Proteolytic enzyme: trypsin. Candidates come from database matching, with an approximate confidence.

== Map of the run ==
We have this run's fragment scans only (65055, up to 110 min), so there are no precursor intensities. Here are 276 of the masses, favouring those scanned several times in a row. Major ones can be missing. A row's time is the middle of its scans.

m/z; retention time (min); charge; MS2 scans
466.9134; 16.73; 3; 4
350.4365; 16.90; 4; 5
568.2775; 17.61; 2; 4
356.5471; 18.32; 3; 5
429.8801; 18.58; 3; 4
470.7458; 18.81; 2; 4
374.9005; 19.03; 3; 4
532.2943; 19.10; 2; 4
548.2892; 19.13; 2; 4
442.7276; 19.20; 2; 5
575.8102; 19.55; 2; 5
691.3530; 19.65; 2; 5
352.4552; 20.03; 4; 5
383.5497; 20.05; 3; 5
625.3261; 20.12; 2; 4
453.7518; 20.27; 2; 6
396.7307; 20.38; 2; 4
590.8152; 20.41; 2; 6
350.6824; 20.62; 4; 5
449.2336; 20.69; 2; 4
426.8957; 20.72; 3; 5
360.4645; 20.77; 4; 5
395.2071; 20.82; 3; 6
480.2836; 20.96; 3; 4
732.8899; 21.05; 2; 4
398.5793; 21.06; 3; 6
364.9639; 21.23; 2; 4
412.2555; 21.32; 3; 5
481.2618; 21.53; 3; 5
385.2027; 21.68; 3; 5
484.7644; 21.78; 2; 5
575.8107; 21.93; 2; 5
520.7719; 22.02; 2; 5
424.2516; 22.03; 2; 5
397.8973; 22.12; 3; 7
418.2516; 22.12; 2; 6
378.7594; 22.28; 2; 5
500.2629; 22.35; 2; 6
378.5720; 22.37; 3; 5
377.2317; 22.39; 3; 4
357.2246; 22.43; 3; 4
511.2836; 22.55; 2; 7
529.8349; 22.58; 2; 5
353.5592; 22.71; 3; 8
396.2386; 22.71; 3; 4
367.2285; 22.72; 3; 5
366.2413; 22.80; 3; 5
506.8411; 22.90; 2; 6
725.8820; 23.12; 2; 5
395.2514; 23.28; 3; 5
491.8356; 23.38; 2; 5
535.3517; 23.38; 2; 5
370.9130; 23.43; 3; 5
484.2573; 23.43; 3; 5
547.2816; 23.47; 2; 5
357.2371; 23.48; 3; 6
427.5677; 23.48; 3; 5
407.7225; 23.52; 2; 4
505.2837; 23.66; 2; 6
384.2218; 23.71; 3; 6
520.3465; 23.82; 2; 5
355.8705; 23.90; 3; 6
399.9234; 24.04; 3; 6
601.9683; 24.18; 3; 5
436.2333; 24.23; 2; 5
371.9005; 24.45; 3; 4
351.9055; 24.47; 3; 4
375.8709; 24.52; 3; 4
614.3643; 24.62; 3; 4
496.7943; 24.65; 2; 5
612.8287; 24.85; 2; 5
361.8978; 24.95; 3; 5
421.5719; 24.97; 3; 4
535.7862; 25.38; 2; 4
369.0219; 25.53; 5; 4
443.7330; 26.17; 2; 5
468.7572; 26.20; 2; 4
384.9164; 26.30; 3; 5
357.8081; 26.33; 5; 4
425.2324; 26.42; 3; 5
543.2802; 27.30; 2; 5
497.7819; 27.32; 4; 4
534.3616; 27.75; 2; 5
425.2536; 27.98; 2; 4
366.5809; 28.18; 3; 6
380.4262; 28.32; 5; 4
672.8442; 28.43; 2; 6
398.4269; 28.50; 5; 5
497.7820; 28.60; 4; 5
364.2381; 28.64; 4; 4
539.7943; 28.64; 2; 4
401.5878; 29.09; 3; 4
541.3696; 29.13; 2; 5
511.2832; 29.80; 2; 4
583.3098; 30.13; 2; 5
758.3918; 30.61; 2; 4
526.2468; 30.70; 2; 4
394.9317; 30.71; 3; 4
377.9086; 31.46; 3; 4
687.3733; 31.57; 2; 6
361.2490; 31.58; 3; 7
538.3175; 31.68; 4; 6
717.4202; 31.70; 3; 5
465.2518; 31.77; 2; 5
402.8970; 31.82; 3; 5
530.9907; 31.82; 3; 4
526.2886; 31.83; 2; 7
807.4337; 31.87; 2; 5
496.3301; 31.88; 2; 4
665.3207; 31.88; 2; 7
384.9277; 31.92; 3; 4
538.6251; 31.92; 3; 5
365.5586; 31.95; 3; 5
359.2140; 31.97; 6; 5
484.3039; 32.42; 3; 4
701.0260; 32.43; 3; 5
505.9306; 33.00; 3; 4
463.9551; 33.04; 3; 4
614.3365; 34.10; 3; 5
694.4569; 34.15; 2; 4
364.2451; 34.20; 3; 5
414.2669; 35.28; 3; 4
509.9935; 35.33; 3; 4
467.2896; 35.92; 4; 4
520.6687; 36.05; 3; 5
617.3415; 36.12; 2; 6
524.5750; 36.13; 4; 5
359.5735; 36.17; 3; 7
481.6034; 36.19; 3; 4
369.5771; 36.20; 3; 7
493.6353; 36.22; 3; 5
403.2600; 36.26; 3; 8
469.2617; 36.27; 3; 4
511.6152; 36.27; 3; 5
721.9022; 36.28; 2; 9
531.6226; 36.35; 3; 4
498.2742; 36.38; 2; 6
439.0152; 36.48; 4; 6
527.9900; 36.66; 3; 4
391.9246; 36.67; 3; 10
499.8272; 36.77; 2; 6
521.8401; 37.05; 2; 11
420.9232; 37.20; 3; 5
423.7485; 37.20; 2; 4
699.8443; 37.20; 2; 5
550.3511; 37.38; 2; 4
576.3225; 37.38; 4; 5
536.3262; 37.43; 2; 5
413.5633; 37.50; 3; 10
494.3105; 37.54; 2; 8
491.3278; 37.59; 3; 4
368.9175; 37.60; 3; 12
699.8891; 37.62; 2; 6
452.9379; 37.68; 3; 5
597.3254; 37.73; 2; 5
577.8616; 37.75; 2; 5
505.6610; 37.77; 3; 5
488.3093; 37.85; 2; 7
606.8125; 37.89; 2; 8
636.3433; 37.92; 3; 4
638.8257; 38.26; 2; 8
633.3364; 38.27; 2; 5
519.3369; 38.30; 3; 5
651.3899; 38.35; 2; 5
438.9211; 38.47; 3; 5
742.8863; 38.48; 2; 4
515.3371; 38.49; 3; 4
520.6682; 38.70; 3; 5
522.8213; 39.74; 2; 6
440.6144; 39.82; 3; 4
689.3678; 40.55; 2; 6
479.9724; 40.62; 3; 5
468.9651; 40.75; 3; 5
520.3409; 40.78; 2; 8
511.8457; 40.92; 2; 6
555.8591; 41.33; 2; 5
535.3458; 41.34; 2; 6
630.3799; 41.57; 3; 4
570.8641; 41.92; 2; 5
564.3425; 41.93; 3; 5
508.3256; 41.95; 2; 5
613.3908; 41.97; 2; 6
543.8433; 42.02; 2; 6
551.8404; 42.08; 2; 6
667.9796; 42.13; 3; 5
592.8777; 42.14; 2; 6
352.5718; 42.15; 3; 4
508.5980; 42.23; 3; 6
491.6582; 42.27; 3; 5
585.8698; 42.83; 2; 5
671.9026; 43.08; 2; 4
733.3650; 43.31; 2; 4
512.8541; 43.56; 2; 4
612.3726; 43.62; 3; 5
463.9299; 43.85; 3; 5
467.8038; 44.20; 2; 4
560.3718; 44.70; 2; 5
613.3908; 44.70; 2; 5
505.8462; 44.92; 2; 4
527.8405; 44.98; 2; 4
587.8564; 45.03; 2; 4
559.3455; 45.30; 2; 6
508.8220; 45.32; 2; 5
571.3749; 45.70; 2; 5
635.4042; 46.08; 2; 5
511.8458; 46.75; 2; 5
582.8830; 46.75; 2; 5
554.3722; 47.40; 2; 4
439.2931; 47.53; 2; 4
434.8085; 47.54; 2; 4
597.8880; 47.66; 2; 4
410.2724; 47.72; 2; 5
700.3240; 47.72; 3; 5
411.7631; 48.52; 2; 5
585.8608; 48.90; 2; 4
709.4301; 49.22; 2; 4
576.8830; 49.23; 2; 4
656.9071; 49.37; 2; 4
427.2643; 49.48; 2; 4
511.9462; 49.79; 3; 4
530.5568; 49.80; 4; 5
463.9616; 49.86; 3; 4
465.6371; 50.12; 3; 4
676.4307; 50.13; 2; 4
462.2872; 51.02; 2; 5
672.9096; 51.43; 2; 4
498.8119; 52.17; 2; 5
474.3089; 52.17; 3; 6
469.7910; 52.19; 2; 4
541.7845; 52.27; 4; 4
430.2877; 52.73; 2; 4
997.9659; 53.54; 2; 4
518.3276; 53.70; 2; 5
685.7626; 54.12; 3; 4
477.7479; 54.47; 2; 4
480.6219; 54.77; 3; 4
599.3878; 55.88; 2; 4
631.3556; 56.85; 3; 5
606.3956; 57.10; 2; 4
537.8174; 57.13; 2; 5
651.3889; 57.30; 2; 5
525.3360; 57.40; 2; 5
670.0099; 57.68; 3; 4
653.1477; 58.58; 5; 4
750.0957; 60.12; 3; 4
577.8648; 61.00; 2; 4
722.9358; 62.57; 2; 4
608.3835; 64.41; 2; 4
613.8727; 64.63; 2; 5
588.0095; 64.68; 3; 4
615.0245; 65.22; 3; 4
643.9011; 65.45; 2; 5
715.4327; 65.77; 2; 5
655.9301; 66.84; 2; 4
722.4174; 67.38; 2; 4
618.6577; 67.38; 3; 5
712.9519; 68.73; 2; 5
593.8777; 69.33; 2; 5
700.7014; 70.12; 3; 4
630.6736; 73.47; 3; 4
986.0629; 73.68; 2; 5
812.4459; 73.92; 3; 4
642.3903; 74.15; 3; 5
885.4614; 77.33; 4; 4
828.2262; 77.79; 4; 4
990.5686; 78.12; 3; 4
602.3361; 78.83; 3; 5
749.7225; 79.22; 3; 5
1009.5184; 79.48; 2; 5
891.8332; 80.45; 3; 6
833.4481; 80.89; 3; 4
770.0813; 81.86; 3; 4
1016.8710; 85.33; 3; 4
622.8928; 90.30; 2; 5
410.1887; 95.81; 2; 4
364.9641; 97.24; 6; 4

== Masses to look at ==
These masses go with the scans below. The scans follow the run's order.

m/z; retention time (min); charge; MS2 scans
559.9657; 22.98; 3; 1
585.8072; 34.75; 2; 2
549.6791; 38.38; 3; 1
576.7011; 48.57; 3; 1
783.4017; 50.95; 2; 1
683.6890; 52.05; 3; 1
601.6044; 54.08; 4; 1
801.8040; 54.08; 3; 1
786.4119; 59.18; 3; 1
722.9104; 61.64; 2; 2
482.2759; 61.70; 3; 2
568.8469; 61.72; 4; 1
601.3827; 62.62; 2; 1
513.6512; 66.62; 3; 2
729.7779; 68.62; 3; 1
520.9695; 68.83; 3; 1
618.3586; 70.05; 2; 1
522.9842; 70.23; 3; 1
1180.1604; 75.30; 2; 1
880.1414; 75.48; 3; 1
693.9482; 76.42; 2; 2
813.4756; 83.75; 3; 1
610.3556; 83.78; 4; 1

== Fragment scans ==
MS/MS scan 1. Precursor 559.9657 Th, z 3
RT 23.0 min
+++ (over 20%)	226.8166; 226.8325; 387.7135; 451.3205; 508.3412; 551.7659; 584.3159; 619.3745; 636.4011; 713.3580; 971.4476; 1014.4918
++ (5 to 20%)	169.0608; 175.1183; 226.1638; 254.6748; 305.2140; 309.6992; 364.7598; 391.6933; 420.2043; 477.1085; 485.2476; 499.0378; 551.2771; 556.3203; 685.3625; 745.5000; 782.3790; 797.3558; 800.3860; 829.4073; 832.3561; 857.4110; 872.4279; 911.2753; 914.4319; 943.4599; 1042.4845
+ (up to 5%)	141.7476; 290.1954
Candidate: RPSSGVESGGGAQGK(tmtpro)
Certainty: very strong
Matched peaks: 226.1638 y1(2+); 254.6748 y2(2+); 305.2140 intact tag; 391.6933 b8-18(2+); 420.2043 b9-18(2+); 451.3205 y1; 485.2476 b5; 508.3412 y2; 556.3203 a6; 584.3159 b6; 619.3745 y3-17; 636.4011 y3; 685.3625 a7; 713.3580 b7; 782.3790 b8-18; 800.3860 b8; 857.4110 b9; 914.4319 b10; 943.4599 a11; 971.4476 b11; 1014.4918 a12; 1042.4845 b12

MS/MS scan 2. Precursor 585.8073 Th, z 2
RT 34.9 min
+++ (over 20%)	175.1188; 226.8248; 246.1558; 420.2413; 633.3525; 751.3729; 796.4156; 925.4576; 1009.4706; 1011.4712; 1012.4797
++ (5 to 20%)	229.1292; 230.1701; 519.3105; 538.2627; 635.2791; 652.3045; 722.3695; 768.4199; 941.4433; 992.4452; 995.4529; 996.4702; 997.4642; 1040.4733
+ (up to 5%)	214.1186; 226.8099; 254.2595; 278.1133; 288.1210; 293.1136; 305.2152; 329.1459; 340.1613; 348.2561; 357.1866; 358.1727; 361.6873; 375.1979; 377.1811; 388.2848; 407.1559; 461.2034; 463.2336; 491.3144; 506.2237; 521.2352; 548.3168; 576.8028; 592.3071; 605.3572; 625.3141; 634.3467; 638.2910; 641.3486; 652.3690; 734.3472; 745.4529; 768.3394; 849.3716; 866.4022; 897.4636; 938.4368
Candidate: (tmtpro)-DVNYEAR
Certainty: very strong
Matched peaks: 175.1188 y1; 214.1186 internal VN; 229.1292 y2-17; 246.1558 y2; 278.1133 internal NY; 293.1136 internal YE; 305.2152 intact tag; 357.1866 y3-18; 358.1727 y3-17; 375.1979 y3; 377.1811 internal VNY; 407.1559 internal NYE; 420.2413 b1; 491.3144 a2; 506.2237 internal VNYE; 519.3105 b2; 521.2352 y4-17; 538.2627 y4; 576.8028 prec-18(2+); 605.3572 a3; 633.3525 b3; 635.2791 y5-17; 652.3045 y5; 734.3472 y6-17; 751.3729 y6; 768.4199 a4; 796.4156 b4; 897.4636 a5; 925.4576 b5

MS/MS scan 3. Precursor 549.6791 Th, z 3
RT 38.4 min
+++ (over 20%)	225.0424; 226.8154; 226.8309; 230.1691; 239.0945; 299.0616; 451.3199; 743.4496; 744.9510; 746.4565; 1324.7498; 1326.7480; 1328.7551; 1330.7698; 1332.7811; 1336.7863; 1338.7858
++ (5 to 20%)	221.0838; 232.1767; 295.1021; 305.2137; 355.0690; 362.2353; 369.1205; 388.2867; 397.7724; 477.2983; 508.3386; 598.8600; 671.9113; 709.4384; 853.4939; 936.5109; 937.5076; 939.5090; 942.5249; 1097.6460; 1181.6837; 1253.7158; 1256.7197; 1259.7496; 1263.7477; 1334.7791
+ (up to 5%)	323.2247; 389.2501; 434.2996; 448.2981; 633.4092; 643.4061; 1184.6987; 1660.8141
Candidate: (tmtpro)-GK(tmtpro)TSDVK(tmtpro)
Certainty: strong
Matched peaks: 305.2137 intact tag; 362.2353 b1; 397.7724 b2(2+); 448.2981 b3(2+); 451.3199 y1; 598.8600 b6(2+); 643.4061 y6(2+); 853.4939 y5; 1097.6460 b5

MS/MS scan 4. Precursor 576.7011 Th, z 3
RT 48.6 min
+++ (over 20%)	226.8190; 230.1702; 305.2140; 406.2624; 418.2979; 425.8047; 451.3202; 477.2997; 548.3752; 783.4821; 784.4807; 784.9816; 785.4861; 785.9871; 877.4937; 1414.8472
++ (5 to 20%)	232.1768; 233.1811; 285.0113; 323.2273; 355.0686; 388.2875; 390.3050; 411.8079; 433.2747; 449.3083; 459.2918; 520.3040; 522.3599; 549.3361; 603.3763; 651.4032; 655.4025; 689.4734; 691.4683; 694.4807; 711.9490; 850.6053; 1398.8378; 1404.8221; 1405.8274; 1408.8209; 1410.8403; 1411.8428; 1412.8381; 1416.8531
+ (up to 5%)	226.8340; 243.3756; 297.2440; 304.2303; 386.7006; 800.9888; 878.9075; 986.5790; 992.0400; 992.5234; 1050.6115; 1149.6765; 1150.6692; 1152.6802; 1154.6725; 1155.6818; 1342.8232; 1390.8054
Candidate: (tmtpro)-LK(tmtpro)PEEAK(tmtpro) selected as M+1
Certainty: strong
Matched peaks: 305.2140 intact tag; 390.3050 a1; 418.2979 b1; 425.8047 b2(2+); 451.3202 y1; 522.3599 y2; 603.3763 b5(2+); 651.4032 y3; 655.4025 y6(2+); 850.6053 b2; 877.4937 y5

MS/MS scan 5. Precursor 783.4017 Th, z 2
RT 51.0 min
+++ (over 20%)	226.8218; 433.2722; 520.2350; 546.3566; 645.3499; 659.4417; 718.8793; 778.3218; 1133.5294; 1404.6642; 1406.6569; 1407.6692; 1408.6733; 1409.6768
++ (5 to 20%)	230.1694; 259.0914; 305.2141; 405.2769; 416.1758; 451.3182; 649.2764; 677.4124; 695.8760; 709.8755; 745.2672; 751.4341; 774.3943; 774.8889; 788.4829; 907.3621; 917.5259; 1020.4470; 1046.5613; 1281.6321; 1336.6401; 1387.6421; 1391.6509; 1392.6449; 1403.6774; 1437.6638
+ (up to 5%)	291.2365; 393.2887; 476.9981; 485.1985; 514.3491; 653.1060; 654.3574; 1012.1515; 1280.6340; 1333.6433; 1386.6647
Candidate: (tmtpro)-QLLEEESREQ(deam)
Certainty: very strong
Matched peaks: 259.0914 y2-18; 305.2141 intact tag; 405.2769 a1; 416.1758 y3-17; 433.2722 b1; 520.2350 y4; 546.3566 b2; 645.3499 b8(2+); 649.2764 y5; 659.4417 b3; 709.8755 b9(2+); 774.3943 prec-18(2+); 774.8889 prec-17(2+); 778.3218 y6; 788.4829 b4; 907.3621 y7; 917.5259 b5; 1020.4470 y8; 1046.5613 b6; 1133.5294 y9

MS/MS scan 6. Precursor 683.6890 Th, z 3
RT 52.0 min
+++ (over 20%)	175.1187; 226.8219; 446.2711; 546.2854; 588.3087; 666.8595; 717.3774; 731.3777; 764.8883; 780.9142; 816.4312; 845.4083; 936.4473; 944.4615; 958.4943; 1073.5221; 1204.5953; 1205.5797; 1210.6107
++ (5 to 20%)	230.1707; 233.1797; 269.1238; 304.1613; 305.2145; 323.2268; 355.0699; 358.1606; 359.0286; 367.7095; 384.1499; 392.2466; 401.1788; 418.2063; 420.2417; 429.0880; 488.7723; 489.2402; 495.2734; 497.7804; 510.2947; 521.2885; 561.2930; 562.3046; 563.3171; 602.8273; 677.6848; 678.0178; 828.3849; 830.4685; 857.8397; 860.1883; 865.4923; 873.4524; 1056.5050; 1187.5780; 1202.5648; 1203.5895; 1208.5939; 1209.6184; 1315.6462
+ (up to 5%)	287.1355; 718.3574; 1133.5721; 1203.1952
Candidate: (tmtpro)-SEGRIEDLQEVANER
Certainty: very strong
Matched peaks: 175.1187 y1; 287.1355 y2-17; 304.1613 y2; 305.2145 intact tag; 358.1606 internal IED; 367.7095 b4(2+); 392.2466 b1; 401.1788 y3-17; 418.2063 y3; 488.7723 b6(2+); 489.2402 y4; 521.2885 b2; 546.2854 b7(2+); 588.3087 y5; 602.8273 b8(2+); 666.8595 b9(2+); 677.6848 prec-18(3+); 678.0178 prec-17(3+); 717.3774 b4-17; 731.3777 b10(2+); 764.8883 y13(2+); 780.9142 b11(2+); 816.4312 b12(2+); 828.3849 y7-17; 830.4685 b5-17; 845.4083 y7; 873.4524 b13(2+); 958.4943 y8; 1073.5221 y9; 1202.5648 y10; 1315.6462 y11

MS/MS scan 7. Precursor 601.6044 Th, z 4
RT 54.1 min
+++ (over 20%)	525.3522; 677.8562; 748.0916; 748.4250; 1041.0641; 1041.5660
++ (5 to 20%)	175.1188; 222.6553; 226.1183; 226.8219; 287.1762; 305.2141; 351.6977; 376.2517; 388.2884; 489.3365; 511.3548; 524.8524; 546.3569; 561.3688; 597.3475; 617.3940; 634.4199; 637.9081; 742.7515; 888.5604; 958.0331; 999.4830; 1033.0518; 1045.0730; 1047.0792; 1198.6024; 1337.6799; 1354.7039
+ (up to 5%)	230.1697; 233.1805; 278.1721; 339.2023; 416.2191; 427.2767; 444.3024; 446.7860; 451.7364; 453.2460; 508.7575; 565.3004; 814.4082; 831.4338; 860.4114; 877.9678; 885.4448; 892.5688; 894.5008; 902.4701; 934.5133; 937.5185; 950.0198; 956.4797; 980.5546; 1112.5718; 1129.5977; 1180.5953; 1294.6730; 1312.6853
Candidate: (tmtpro)-ALGAK(tmtpro)PQINAEEEIRR
Certainty: very strong
Matched peaks: 175.1188 y1; 222.6553 y3(2+); 226.1183 internal PQ; 278.1721 y4-18(2+); 287.1762 y4(2+); 305.2141 intact tag; 339.2023 internal PQI; 351.6977 y5(2+); 376.2517 b1; 416.2191 y6(2+); 427.2767 y3-17; 444.3024 y3; 451.7364 y7(2+); 453.2460 internal PQIN; 489.3365 b2; 508.7575 y8(2+); 525.3522 b5(2+); 546.3569 b3; 561.3688 internal GAK(tmtpro); 565.3004 y9(2+); 597.3475 prec-17(4+); 617.3940 b4; 637.9081 b7(2+); 677.8562 y11(2+); 814.4082 y6-17; 831.4338 y6; 885.4448 y7-17; 902.4701 y7; 958.0331 y14(2+); 980.5546 b13(2+); 999.4830 y8-17; 1112.5718 y9-17; 1129.5977 y9; 1337.6799 y11-17; 1354.7039 y11

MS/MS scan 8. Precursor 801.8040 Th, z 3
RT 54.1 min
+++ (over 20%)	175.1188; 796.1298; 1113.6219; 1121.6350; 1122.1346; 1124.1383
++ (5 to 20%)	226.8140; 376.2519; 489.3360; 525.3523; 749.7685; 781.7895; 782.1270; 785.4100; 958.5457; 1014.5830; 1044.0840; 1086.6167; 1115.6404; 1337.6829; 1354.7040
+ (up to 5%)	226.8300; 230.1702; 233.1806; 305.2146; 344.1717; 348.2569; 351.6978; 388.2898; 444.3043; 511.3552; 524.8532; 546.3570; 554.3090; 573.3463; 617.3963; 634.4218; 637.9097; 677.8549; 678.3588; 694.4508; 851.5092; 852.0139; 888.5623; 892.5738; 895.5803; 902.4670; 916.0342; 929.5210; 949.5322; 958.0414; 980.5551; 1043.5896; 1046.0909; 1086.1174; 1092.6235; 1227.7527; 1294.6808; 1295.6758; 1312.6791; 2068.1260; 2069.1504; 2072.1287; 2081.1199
The same neutral mass as scan 7, in a different charge state and at about the same time. Shared peaks include that scan's b13(2+), y1, y3, y5(2+), y7, y11, y11(2+) and y14(2+).
Candidate: (tmtpro)-ALGAK(tmtpro)PQINAEEEIRR
Certainty: very strong
Matched peaks: 175.1188 y1; 305.2146 intact tag; 348.2569 a1; 351.6978 y5(2+); 376.2519 b1; 444.3043 y3; 489.3360 b2; 525.3523 b5(2+); 546.3570 b3; 573.3463 y4; 617.3963 b4; 637.9097 b7(2+); 677.8549 y11(2+); 678.3588 y11(2+)+i; 694.4508 b8(2+); 796.1298 prec-17(3+); 851.5092 b11(2+); 852.0139 b11(2+)+i; 902.4670 y7; 916.0342 b12(2+); 929.5210 y13(2+); 949.5322 y14-17(2+); 958.0414 y14(2+); 958.5457 y14(2+)+i; 980.5551 b13(2+); 1014.5830 y15(2+); 1337.6829 y11-17; 1354.7040 y11

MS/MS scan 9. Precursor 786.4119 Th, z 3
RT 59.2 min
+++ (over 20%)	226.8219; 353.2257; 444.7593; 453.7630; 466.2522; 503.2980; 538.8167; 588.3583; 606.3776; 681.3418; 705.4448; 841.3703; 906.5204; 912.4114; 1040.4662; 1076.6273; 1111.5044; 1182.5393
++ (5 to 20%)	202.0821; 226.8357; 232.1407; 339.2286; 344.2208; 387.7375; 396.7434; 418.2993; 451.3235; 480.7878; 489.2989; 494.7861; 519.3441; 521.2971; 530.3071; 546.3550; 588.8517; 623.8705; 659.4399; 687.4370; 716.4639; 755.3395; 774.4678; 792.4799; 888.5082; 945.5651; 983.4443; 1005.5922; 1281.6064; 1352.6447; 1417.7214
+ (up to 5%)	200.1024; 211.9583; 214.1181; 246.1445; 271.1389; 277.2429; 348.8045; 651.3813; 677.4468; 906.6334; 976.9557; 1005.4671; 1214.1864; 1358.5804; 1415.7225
Candidate: (tmtpro)-ITSVSNVAVAAGAAC(cam)GGTPHGR
Certainty: very strong
Matched peaks: 200.1024 internal AAG; 202.0821 internal SN; 214.1181 internal NV; 232.1407 y2; 271.1389 internal AAGA; 418.2993 b1; 466.2522 y4; 519.3441 b2; 606.3776 b3; 677.4468 a4; 681.3418 y7; 687.4370 b4-18; 705.4448 b4; 774.4678 b5-18; 792.4799 b5; 841.3703 y8; 888.5082 b6-18; 906.5204 b6; 912.4114 y9; 983.4443 y10; 1005.5922 b7; 1040.4662 y11; 1076.6273 b8; 1111.5044 y12; 1182.5393 y13; 1281.6064 y14; 1352.6447 y15

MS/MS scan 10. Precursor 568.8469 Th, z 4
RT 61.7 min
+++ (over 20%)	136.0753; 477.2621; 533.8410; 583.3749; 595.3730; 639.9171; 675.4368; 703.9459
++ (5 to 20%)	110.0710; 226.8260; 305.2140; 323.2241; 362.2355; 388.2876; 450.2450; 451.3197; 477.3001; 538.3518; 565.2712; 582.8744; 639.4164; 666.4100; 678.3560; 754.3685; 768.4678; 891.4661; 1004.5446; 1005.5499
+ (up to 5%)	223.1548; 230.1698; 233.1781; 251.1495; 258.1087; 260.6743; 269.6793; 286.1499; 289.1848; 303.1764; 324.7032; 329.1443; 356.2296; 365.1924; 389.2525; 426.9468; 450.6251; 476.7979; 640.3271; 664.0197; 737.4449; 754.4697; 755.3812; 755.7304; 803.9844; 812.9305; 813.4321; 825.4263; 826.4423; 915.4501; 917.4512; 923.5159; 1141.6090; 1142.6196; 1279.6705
Candidate: (tmtpro)-K(tmtpro)TDLVIAGEAAGSK(tmtpro)
Certainty: very strong
Matched peaks: 258.1087 internal AGE; 260.6743 y2-18(2+); 269.6793 y2(2+); 289.1848 y3-18(2+); 305.2140 intact tag; 324.7032 y4-18(2+); 329.1443 internal AGEA; 451.3197 y1; 477.3001 b3(2+); 533.8410 b4(2+); 538.3518 y2; 583.3749 b5(2+); 595.3730 y3; 639.9171 b6(2+); 666.4100 y4; 675.4368 b7(2+); 703.9459 b8(2+); 737.4449 y5; 768.4678 b9(2+); 803.9844 b10(2+); 923.5159 y7

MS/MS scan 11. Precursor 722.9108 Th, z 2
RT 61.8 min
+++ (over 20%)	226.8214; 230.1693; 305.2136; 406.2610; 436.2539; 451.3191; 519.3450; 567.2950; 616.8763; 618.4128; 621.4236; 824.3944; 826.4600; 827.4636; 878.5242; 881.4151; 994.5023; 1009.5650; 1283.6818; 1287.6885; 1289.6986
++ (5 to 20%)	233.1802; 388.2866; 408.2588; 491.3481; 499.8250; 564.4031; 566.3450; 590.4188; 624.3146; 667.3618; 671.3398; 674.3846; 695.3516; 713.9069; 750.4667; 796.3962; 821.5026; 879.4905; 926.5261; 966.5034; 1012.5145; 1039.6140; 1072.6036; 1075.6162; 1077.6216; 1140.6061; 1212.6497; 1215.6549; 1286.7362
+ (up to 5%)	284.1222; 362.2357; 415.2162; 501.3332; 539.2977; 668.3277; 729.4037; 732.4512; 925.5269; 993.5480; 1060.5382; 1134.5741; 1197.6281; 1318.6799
Candidate: (tmtpro)-MMGAEGLK(tmtpro)
Certainty: very strong
Matched peaks: 305.2136 intact tag; 408.2588 a1; 436.2539 b1; 451.3191 y1; 539.2977 a2; 564.4031 y2; 567.2950 b2; 621.4236 y3; 624.3146 b3; 667.3618 a4; 695.3516 b4; 713.9069 prec-18(2+); 732.4512 y4-18; 750.4667 y4; 796.3962 a5; 821.5026 y5; 824.3944 b5; 878.5242 y6; 881.4151 b6; 966.5034 a7; 994.5023 b7; 1009.5650 y7
Likely co-fragmented peptide: (tmtpro)-TLVPYDK(tmtpro) [z=2] - 519.3450 b2; 566.3450 y2; 618.4128 b3; 729.4037 y3; 826.4600 y4; 925.5269 y5

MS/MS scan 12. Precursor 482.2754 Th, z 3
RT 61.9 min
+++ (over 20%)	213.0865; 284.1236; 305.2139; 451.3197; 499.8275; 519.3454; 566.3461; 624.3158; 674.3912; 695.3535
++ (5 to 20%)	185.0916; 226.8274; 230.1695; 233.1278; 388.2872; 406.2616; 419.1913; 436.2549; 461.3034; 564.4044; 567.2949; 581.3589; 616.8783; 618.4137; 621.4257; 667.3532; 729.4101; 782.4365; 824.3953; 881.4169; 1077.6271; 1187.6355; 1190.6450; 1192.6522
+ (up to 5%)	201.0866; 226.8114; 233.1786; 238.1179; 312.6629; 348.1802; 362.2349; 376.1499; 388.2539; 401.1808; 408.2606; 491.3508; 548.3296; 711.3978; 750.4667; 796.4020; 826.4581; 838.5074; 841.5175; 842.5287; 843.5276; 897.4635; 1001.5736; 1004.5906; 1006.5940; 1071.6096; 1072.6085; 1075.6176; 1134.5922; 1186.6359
Same neutral mass as scan 11, at another charge and at about the same time. The peaks in common include that scan's b3, b4, b5, b6, y1, y2, y3 and y4.
Candidate: (tmtpro)-MMGAEGLK(tmtpro)
Certainty: very strong
Matched peaks: 305.2139 intact tag; 408.2606 a1; 436.2549 b1; 451.3197 y1; 564.4044 y2; 567.2949 b2; 621.4257 y3; 624.3158 b3; 695.3535 b4; 750.4667 y4; 796.4020 a5; 824.3953 b5; 881.4169 b6

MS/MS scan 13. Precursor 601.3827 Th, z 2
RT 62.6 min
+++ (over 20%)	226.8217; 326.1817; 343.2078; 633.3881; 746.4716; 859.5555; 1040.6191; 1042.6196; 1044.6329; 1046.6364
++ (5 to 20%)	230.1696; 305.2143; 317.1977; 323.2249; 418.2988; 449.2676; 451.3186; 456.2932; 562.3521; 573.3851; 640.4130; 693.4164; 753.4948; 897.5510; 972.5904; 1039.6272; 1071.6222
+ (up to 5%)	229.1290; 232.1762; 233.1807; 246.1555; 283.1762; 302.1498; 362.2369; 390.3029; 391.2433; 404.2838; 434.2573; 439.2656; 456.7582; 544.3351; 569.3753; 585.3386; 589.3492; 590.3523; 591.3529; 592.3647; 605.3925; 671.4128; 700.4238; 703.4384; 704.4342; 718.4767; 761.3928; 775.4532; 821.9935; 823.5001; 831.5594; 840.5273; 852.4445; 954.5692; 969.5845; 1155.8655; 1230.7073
Candidate: (tmtpro)-GSLAIIPAR
Certainty: very strong
Matched peaks: 229.1290 y2-17; 246.1555 y2; 305.2143 intact tag; 326.1817 y3-17; 343.2078 y3; 362.2369 b1; 439.2656 y4-17; 449.2676 b2; 456.2932 y4; 544.3351 b3-18; 562.3521 b3; 569.3753 y5; 605.3925 a4; 633.3881 b4; 640.4130 y6; 718.4767 a5; 746.4716 b5; 753.4948 y7; 823.5001 y8-17; 831.5594 a6; 840.5273 y8; 859.5555 b6

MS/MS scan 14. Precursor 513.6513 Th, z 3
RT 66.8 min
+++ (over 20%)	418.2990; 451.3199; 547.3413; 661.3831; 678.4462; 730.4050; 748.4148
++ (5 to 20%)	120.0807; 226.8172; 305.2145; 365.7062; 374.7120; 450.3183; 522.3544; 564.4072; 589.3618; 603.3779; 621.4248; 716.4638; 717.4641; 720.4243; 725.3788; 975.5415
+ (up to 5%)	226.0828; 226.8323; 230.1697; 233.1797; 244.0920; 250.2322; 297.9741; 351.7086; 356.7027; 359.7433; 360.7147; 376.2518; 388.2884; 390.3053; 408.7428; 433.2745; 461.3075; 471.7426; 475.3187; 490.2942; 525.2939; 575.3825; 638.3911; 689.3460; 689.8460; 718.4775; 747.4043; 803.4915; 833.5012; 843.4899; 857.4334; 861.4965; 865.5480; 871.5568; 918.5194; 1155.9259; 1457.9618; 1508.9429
Candidate: (tmtpro)-LENSLGGIK(tmtpro)
Certainty: very strong
Matched peaks: 226.0828 internal EN-18; 244.0920 internal EN; 305.2145 intact tag; 390.3053 a1; 418.2990 b1; 451.3199 y1; 547.3413 b2; 564.4072 y2; 621.4248 y3; 661.3831 b3; 678.4462 y4; 720.4243 a4; 730.4050 b4-18; 748.4148 b4; 833.5012 a5; 843.4899 b5-18; 861.4965 b5; 918.5194 b6; 975.5415 b7

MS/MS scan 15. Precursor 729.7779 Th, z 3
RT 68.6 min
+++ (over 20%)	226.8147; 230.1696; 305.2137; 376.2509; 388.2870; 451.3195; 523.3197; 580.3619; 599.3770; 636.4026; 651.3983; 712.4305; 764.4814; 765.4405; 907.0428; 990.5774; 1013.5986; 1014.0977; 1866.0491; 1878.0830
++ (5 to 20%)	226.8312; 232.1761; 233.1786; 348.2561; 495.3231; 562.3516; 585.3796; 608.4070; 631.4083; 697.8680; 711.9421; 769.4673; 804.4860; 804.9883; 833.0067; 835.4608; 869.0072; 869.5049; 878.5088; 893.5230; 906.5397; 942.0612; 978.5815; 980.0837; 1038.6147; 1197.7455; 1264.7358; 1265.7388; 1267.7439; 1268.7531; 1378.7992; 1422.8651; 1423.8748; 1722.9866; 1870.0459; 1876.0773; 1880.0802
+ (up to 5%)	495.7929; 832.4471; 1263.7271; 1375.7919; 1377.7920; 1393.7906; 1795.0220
Candidate: (tmtpro)-AFIEK(tmtpro)PELAEK(tmtpro)
Certainty: very strong
Matched peaks: 305.2137 intact tag; 348.2561 a1; 376.2509 b1; 451.3195 y1; 495.3231 a2; 495.7929 y6(2+); 523.3197 b2; 562.3516 y2-18; 580.3619 y2; 599.3770 b5(2+); 608.4070 a3; 636.4026 b3; 651.3983 y3; 711.9421 y7(2+); 712.4305 b7(2+); 764.4814 y4; 765.4405 b4; 804.4860 b9(2+); 804.9883 b9(2+)+i; 833.0067 y9(2+); 869.0072 b10(2+); 869.5049 b10(2+)+i; 893.5230 y5; 906.5397 y10(2+); 990.5774 y6; 1197.7455 b5

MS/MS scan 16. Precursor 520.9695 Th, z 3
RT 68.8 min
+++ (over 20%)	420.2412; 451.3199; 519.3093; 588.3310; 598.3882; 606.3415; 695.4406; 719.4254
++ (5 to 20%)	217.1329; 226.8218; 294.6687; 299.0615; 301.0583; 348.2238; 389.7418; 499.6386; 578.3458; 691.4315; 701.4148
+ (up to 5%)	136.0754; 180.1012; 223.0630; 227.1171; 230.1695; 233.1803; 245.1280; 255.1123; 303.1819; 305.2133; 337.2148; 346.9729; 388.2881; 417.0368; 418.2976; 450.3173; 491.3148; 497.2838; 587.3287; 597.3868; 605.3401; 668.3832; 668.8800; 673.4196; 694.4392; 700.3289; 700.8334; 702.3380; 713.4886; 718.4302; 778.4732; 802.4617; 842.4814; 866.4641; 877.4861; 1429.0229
Candidate: (tmtpro)-DVSIM(ox)PFK(tmtpro)
Certainty: very strong
Matched peaks: 217.1329 internal PF-28; 245.1280 internal PF; 305.2133 intact tag; 348.2238 y3(2+); 420.2412 b1; 451.3199 y1; 491.3148 a2; 499.6386 prec-64(3+); 519.3093 b2; 578.3458 a3; 588.3310 b3-18; 598.3882 y2; 606.3415 b3; 691.4315 a4; 695.4406 y3; 701.4148 b4-18; 719.4254 b4; 778.4732 y4-64; 802.4617 b5-64; 842.4814 y4; 866.4641 b5

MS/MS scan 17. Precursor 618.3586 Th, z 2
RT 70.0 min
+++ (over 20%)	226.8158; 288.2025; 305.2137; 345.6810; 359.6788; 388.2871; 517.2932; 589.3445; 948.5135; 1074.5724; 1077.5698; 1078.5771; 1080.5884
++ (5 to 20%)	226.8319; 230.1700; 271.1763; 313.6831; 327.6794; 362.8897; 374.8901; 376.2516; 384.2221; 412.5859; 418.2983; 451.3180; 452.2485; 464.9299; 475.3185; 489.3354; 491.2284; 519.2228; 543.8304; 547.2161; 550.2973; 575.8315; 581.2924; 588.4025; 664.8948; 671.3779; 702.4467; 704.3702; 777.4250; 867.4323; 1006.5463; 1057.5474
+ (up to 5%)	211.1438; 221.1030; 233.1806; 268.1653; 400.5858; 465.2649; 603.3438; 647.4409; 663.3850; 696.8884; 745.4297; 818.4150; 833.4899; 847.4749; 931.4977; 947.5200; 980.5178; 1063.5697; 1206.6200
Candidate: (tmtpro)-LGINMDIR
Certainty: moderate
Matched peaks: 271.1763 y2-17; 288.2025 y2; 305.2137 intact tag; 418.2983 b1; 475.3185 b2; 588.4025 b3; 702.4467 b4; 818.4150 y7; 833.4899 b5; 948.5135 b6

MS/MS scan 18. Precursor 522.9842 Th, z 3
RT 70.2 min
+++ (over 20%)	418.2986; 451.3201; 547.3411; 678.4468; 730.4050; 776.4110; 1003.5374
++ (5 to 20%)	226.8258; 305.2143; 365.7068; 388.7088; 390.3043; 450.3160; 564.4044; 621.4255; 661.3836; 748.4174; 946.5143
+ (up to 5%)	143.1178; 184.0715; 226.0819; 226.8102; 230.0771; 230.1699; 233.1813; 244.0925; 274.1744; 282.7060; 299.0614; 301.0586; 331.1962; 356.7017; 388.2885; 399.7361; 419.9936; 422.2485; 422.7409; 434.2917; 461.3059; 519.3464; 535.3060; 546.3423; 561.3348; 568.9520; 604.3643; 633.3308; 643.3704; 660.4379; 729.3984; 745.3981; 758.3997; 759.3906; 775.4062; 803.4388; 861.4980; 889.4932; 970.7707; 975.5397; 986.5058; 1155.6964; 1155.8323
Compared with scan 14, the neutral mass is about 28.00 Da heavier. Recurring here: scan 14's b1, b2, b3, y1, y2, y3 and y4. Moved by the same mass: scan 14's b4 to 776.4110, b5 to 889.4932, b6 to 946.5143, b7 to 1003.5374.
Candidate: (tmtpro)-LENS(fo)LGGIK(tmtpro)
Certainty: strong
Matched peaks: 226.0819 internal EN-18; 230.0771 internal NS(fo); 244.0925 internal EN; 282.7060 y2(2+); 305.2143 intact tag; 390.3043 a1; 418.2986 b1; 434.2917 y1-17; 451.3201 y1; 519.3464 a2; 547.3411 b2; 564.4044 y2; 621.4255 y3; 643.3704 b3-18; 660.4379 y4-18; 661.3836 b3; 678.4468 y4; 748.4174 a4; 758.3997 b4-18; 759.3906 b4-17; 776.4110 b4; 861.4980 a5; 889.4932 b5; 946.5143 b6; 975.5397 a7; 986.5058 b7-17; 1003.5374 b7

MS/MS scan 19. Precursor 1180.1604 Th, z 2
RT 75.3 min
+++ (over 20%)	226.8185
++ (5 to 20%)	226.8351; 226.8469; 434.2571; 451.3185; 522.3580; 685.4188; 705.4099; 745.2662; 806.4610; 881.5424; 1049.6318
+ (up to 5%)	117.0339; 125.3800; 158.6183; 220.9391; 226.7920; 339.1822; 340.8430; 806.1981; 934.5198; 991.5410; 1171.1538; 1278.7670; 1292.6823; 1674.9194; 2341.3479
Candidate: (tmtpro)-EASLTGAGATFPAPVYAK(tmtpro)
Certainty: very strong
Matched peaks: 434.2571 b1; 451.3185 y1; 522.3580 y2; 685.4188 y3; 705.4099 b4; 806.4610 b5; 881.5424 y5; 934.5198 b7; 991.5410 b8; 1049.6318 y7; 1171.1538 prec-18(2+); 1292.6823 b11-18; 1674.9194 b15

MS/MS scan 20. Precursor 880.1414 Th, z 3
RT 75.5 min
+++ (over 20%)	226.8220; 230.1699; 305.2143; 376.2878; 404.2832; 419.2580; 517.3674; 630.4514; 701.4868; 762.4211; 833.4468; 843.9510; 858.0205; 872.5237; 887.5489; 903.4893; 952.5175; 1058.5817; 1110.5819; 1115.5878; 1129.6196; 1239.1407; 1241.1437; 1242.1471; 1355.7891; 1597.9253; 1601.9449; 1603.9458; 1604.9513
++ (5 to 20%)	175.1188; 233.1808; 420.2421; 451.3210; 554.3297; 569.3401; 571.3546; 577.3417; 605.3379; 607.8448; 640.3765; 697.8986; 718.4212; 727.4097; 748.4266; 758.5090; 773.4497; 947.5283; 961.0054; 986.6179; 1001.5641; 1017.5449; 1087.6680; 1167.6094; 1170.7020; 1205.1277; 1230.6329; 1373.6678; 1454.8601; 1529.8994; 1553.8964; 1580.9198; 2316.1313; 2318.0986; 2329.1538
Candidate: (tmtpro)-NWIDK(tmtpro)EEYPQSAAID(-h2o)LR
Certainty: strong
Matched peaks: 175.1188 y1; 305.2143 intact tag; 419.2580 b1; 569.3401 y5; 577.3417 a2; 605.3379 b2; 640.3765 y6; 697.8986 b6(2+); 718.4212 b3; 727.4097 y7; 762.4211 b7(2+); 833.4468 b4; 843.9510 b8(2+); 903.4893 y13(2+); 952.5175 y9; 961.0054 y14(2+); 1017.5449 y15(2+); 1110.5819 y16(2+); 1115.5878 y10; 1373.6678 y12

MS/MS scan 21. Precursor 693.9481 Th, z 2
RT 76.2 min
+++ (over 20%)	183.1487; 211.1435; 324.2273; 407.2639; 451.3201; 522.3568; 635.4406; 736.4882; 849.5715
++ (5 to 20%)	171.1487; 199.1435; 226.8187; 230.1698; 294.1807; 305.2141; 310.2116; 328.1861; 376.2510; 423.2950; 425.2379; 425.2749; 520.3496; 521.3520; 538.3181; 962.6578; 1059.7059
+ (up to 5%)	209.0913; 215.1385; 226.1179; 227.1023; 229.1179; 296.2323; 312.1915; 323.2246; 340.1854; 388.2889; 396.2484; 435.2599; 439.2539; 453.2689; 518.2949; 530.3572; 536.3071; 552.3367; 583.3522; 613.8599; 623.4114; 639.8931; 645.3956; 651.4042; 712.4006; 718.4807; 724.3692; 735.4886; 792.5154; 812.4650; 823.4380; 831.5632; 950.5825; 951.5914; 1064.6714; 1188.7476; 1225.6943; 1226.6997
Candidate: VVEPLITLAK(tmtpro)
Certainty: very strong
Matched peaks: 171.1487 a2; 183.1487 internal PL-28; 199.1435 b2; 209.0913 internal EP-18; 211.1435 internal PL; 215.1385 internal IT; 227.1023 internal EP; 229.1179 internal VE; 305.2141 intact tag; 324.2273 internal PLI; 328.1861 b3; 340.1854 internal EPL; 425.2379 b4; 425.2749 internal PLIT; 439.2539 internal VEPL; 451.3201 y1; 453.2689 internal EPLI; 521.3520 y7-18(2+); 522.3568 y2; 530.3572 y7(2+); 538.3181 b5; 623.4114 a6; 635.4406 y3; 651.4042 b6; 718.4807 y4-18; 736.4882 y4; 831.5632 y5-18; 849.5715 y5; 962.6578 y6; 1059.7059 y7; 1188.7476 y8

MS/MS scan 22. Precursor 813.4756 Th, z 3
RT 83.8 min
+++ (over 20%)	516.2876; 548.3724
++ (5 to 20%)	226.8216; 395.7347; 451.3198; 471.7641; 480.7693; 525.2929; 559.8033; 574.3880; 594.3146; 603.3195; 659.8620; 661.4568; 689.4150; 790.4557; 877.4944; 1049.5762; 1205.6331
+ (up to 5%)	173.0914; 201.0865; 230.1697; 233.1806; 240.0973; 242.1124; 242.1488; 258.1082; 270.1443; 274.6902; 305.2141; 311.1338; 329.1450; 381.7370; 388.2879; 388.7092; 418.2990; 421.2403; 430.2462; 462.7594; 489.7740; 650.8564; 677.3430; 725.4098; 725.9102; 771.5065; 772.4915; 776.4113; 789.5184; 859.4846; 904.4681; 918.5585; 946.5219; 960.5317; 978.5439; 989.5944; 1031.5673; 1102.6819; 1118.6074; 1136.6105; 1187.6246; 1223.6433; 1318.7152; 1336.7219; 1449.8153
Candidate: (tmtpro)-LGVDTSTASSLLAEQLPK(tmtpro)
Certainty: strong
Matched peaks: 173.0914 internal TA; 201.0865 internal AE; 240.0973 internal EQ-18; 242.1488 internal QL; 258.1082 internal EQ; 274.6902 y2(2+); 305.2141 intact tag; 311.1338 internal AEQ-18; 329.1450 internal AEQ; 418.2990 b1; 451.3198 y1; 548.3724 y2; 574.3880 b3; 661.4568 y3; 689.4150 b4; 771.5065 y4-18; 772.4915 y4-17; 789.5184 y4; 790.4557 b5; 859.4846 b6-18; 877.4944 b6; 918.5585 y5; 960.5317 b7-18; 978.5439 b7; 989.5944 y6; 1031.5673 b8-18; 1049.5762 b8; 1102.6819 y7; 1118.6074 b9-18; 1136.6105 b9; 1205.6331 b10-18; 1223.6433 b10; 1318.7152 b11-18; 1336.7219 b11; 1449.8153 b12

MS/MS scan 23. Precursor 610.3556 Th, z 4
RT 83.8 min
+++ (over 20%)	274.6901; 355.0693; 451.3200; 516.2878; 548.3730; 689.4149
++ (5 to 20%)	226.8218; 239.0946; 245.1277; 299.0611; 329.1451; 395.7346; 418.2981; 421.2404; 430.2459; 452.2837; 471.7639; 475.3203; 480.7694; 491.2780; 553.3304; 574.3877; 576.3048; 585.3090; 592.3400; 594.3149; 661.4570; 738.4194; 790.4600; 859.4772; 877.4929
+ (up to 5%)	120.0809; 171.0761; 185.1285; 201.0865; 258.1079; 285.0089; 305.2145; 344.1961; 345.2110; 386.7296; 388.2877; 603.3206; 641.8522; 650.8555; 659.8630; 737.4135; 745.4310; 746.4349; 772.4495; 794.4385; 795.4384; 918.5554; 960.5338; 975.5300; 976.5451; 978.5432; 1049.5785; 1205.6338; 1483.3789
The same neutral mass as scan 22, in a different charge state and at about the same time. Shared peaks include that scan's b6, b7, b8, y1, y2, y2(2+), y3 and y5.
Candidate: (tmtpro)-LGVDTSTASSLLAEQLPK(tmtpro)
Certainty: very strong
Matched peaks: 185.1285 internal LA; 201.0865 internal AE; 258.1079 internal EQ; 274.6901 y2(2+); 305.2145 intact tag; 329.1451 internal AEQ; 418.2981 b1; 451.3200 y1; 475.3203 b2; 548.3730 y2; 574.3877 b3; 661.4570 y3; 689.4149 b4; 772.4495 b5-18; 790.4600 b5; 859.4772 b6-18; 877.4929 b6; 918.5554 y5; 960.5338 b7-18; 978.5432 b7; 1049.5785 b8; 1205.6338 b10-18

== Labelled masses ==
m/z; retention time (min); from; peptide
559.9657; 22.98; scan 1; RPSSGVESGGGAQGK(tmtpro)
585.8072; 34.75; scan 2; (tmtpro)-DVNYEAR
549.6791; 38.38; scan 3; (tmtpro)-GK(tmtpro)TSDVK(tmtpro)
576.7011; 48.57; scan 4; (tmtpro)-LK(tmtpro)PEEAK(tmtpro) selected as M+1
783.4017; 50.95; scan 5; (tmtpro)-QLLEEESREQ(deam)
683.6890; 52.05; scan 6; (tmtpro)-SEGRIEDLQEVANER
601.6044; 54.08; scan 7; (tmtpro)-ALGAK(tmtpro)PQINAEEEIRR
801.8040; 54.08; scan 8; (tmtpro)-ALGAK(tmtpro)PQINAEEEIRR
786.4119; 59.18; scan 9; (tmtpro)-ITSVSNVAVAAGAAC(cam)GGTPHGR
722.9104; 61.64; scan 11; (tmtpro)-MMGAEGLK(tmtpro)
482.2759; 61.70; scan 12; (tmtpro)-MMGAEGLK(tmtpro)
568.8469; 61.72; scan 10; (tmtpro)-K(tmtpro)TDLVIAGEAAGSK(tmtpro)
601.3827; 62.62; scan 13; (tmtpro)-GSLAIIPAR
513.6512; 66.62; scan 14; (tmtpro)-LENSLGGIK(tmtpro)
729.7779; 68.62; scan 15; (tmtpro)-AFIEK(tmtpro)PELAEK(tmtpro)
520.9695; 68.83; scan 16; (tmtpro)-DVSIM(ox)PFK(tmtpro)
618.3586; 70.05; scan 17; (tmtpro)-LGINMDIR (uncertain)
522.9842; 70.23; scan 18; (tmtpro)-LENS(fo)LGGIK(tmtpro)
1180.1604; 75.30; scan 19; (tmtpro)-EASLTGAGATFPAPVYAK(tmtpro)
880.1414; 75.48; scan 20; (tmtpro)-NWIDK(tmtpro)EEYPQSAAID(-h2o)LR
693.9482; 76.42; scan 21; VVEPLITLAK(tmtpro)
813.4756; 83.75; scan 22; (tmtpro)-LGVDTSTASSLLAEQLPK(tmtpro)
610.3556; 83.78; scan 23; (tmtpro)-LGVDTSTASSLLAEQLPK(tmtpro)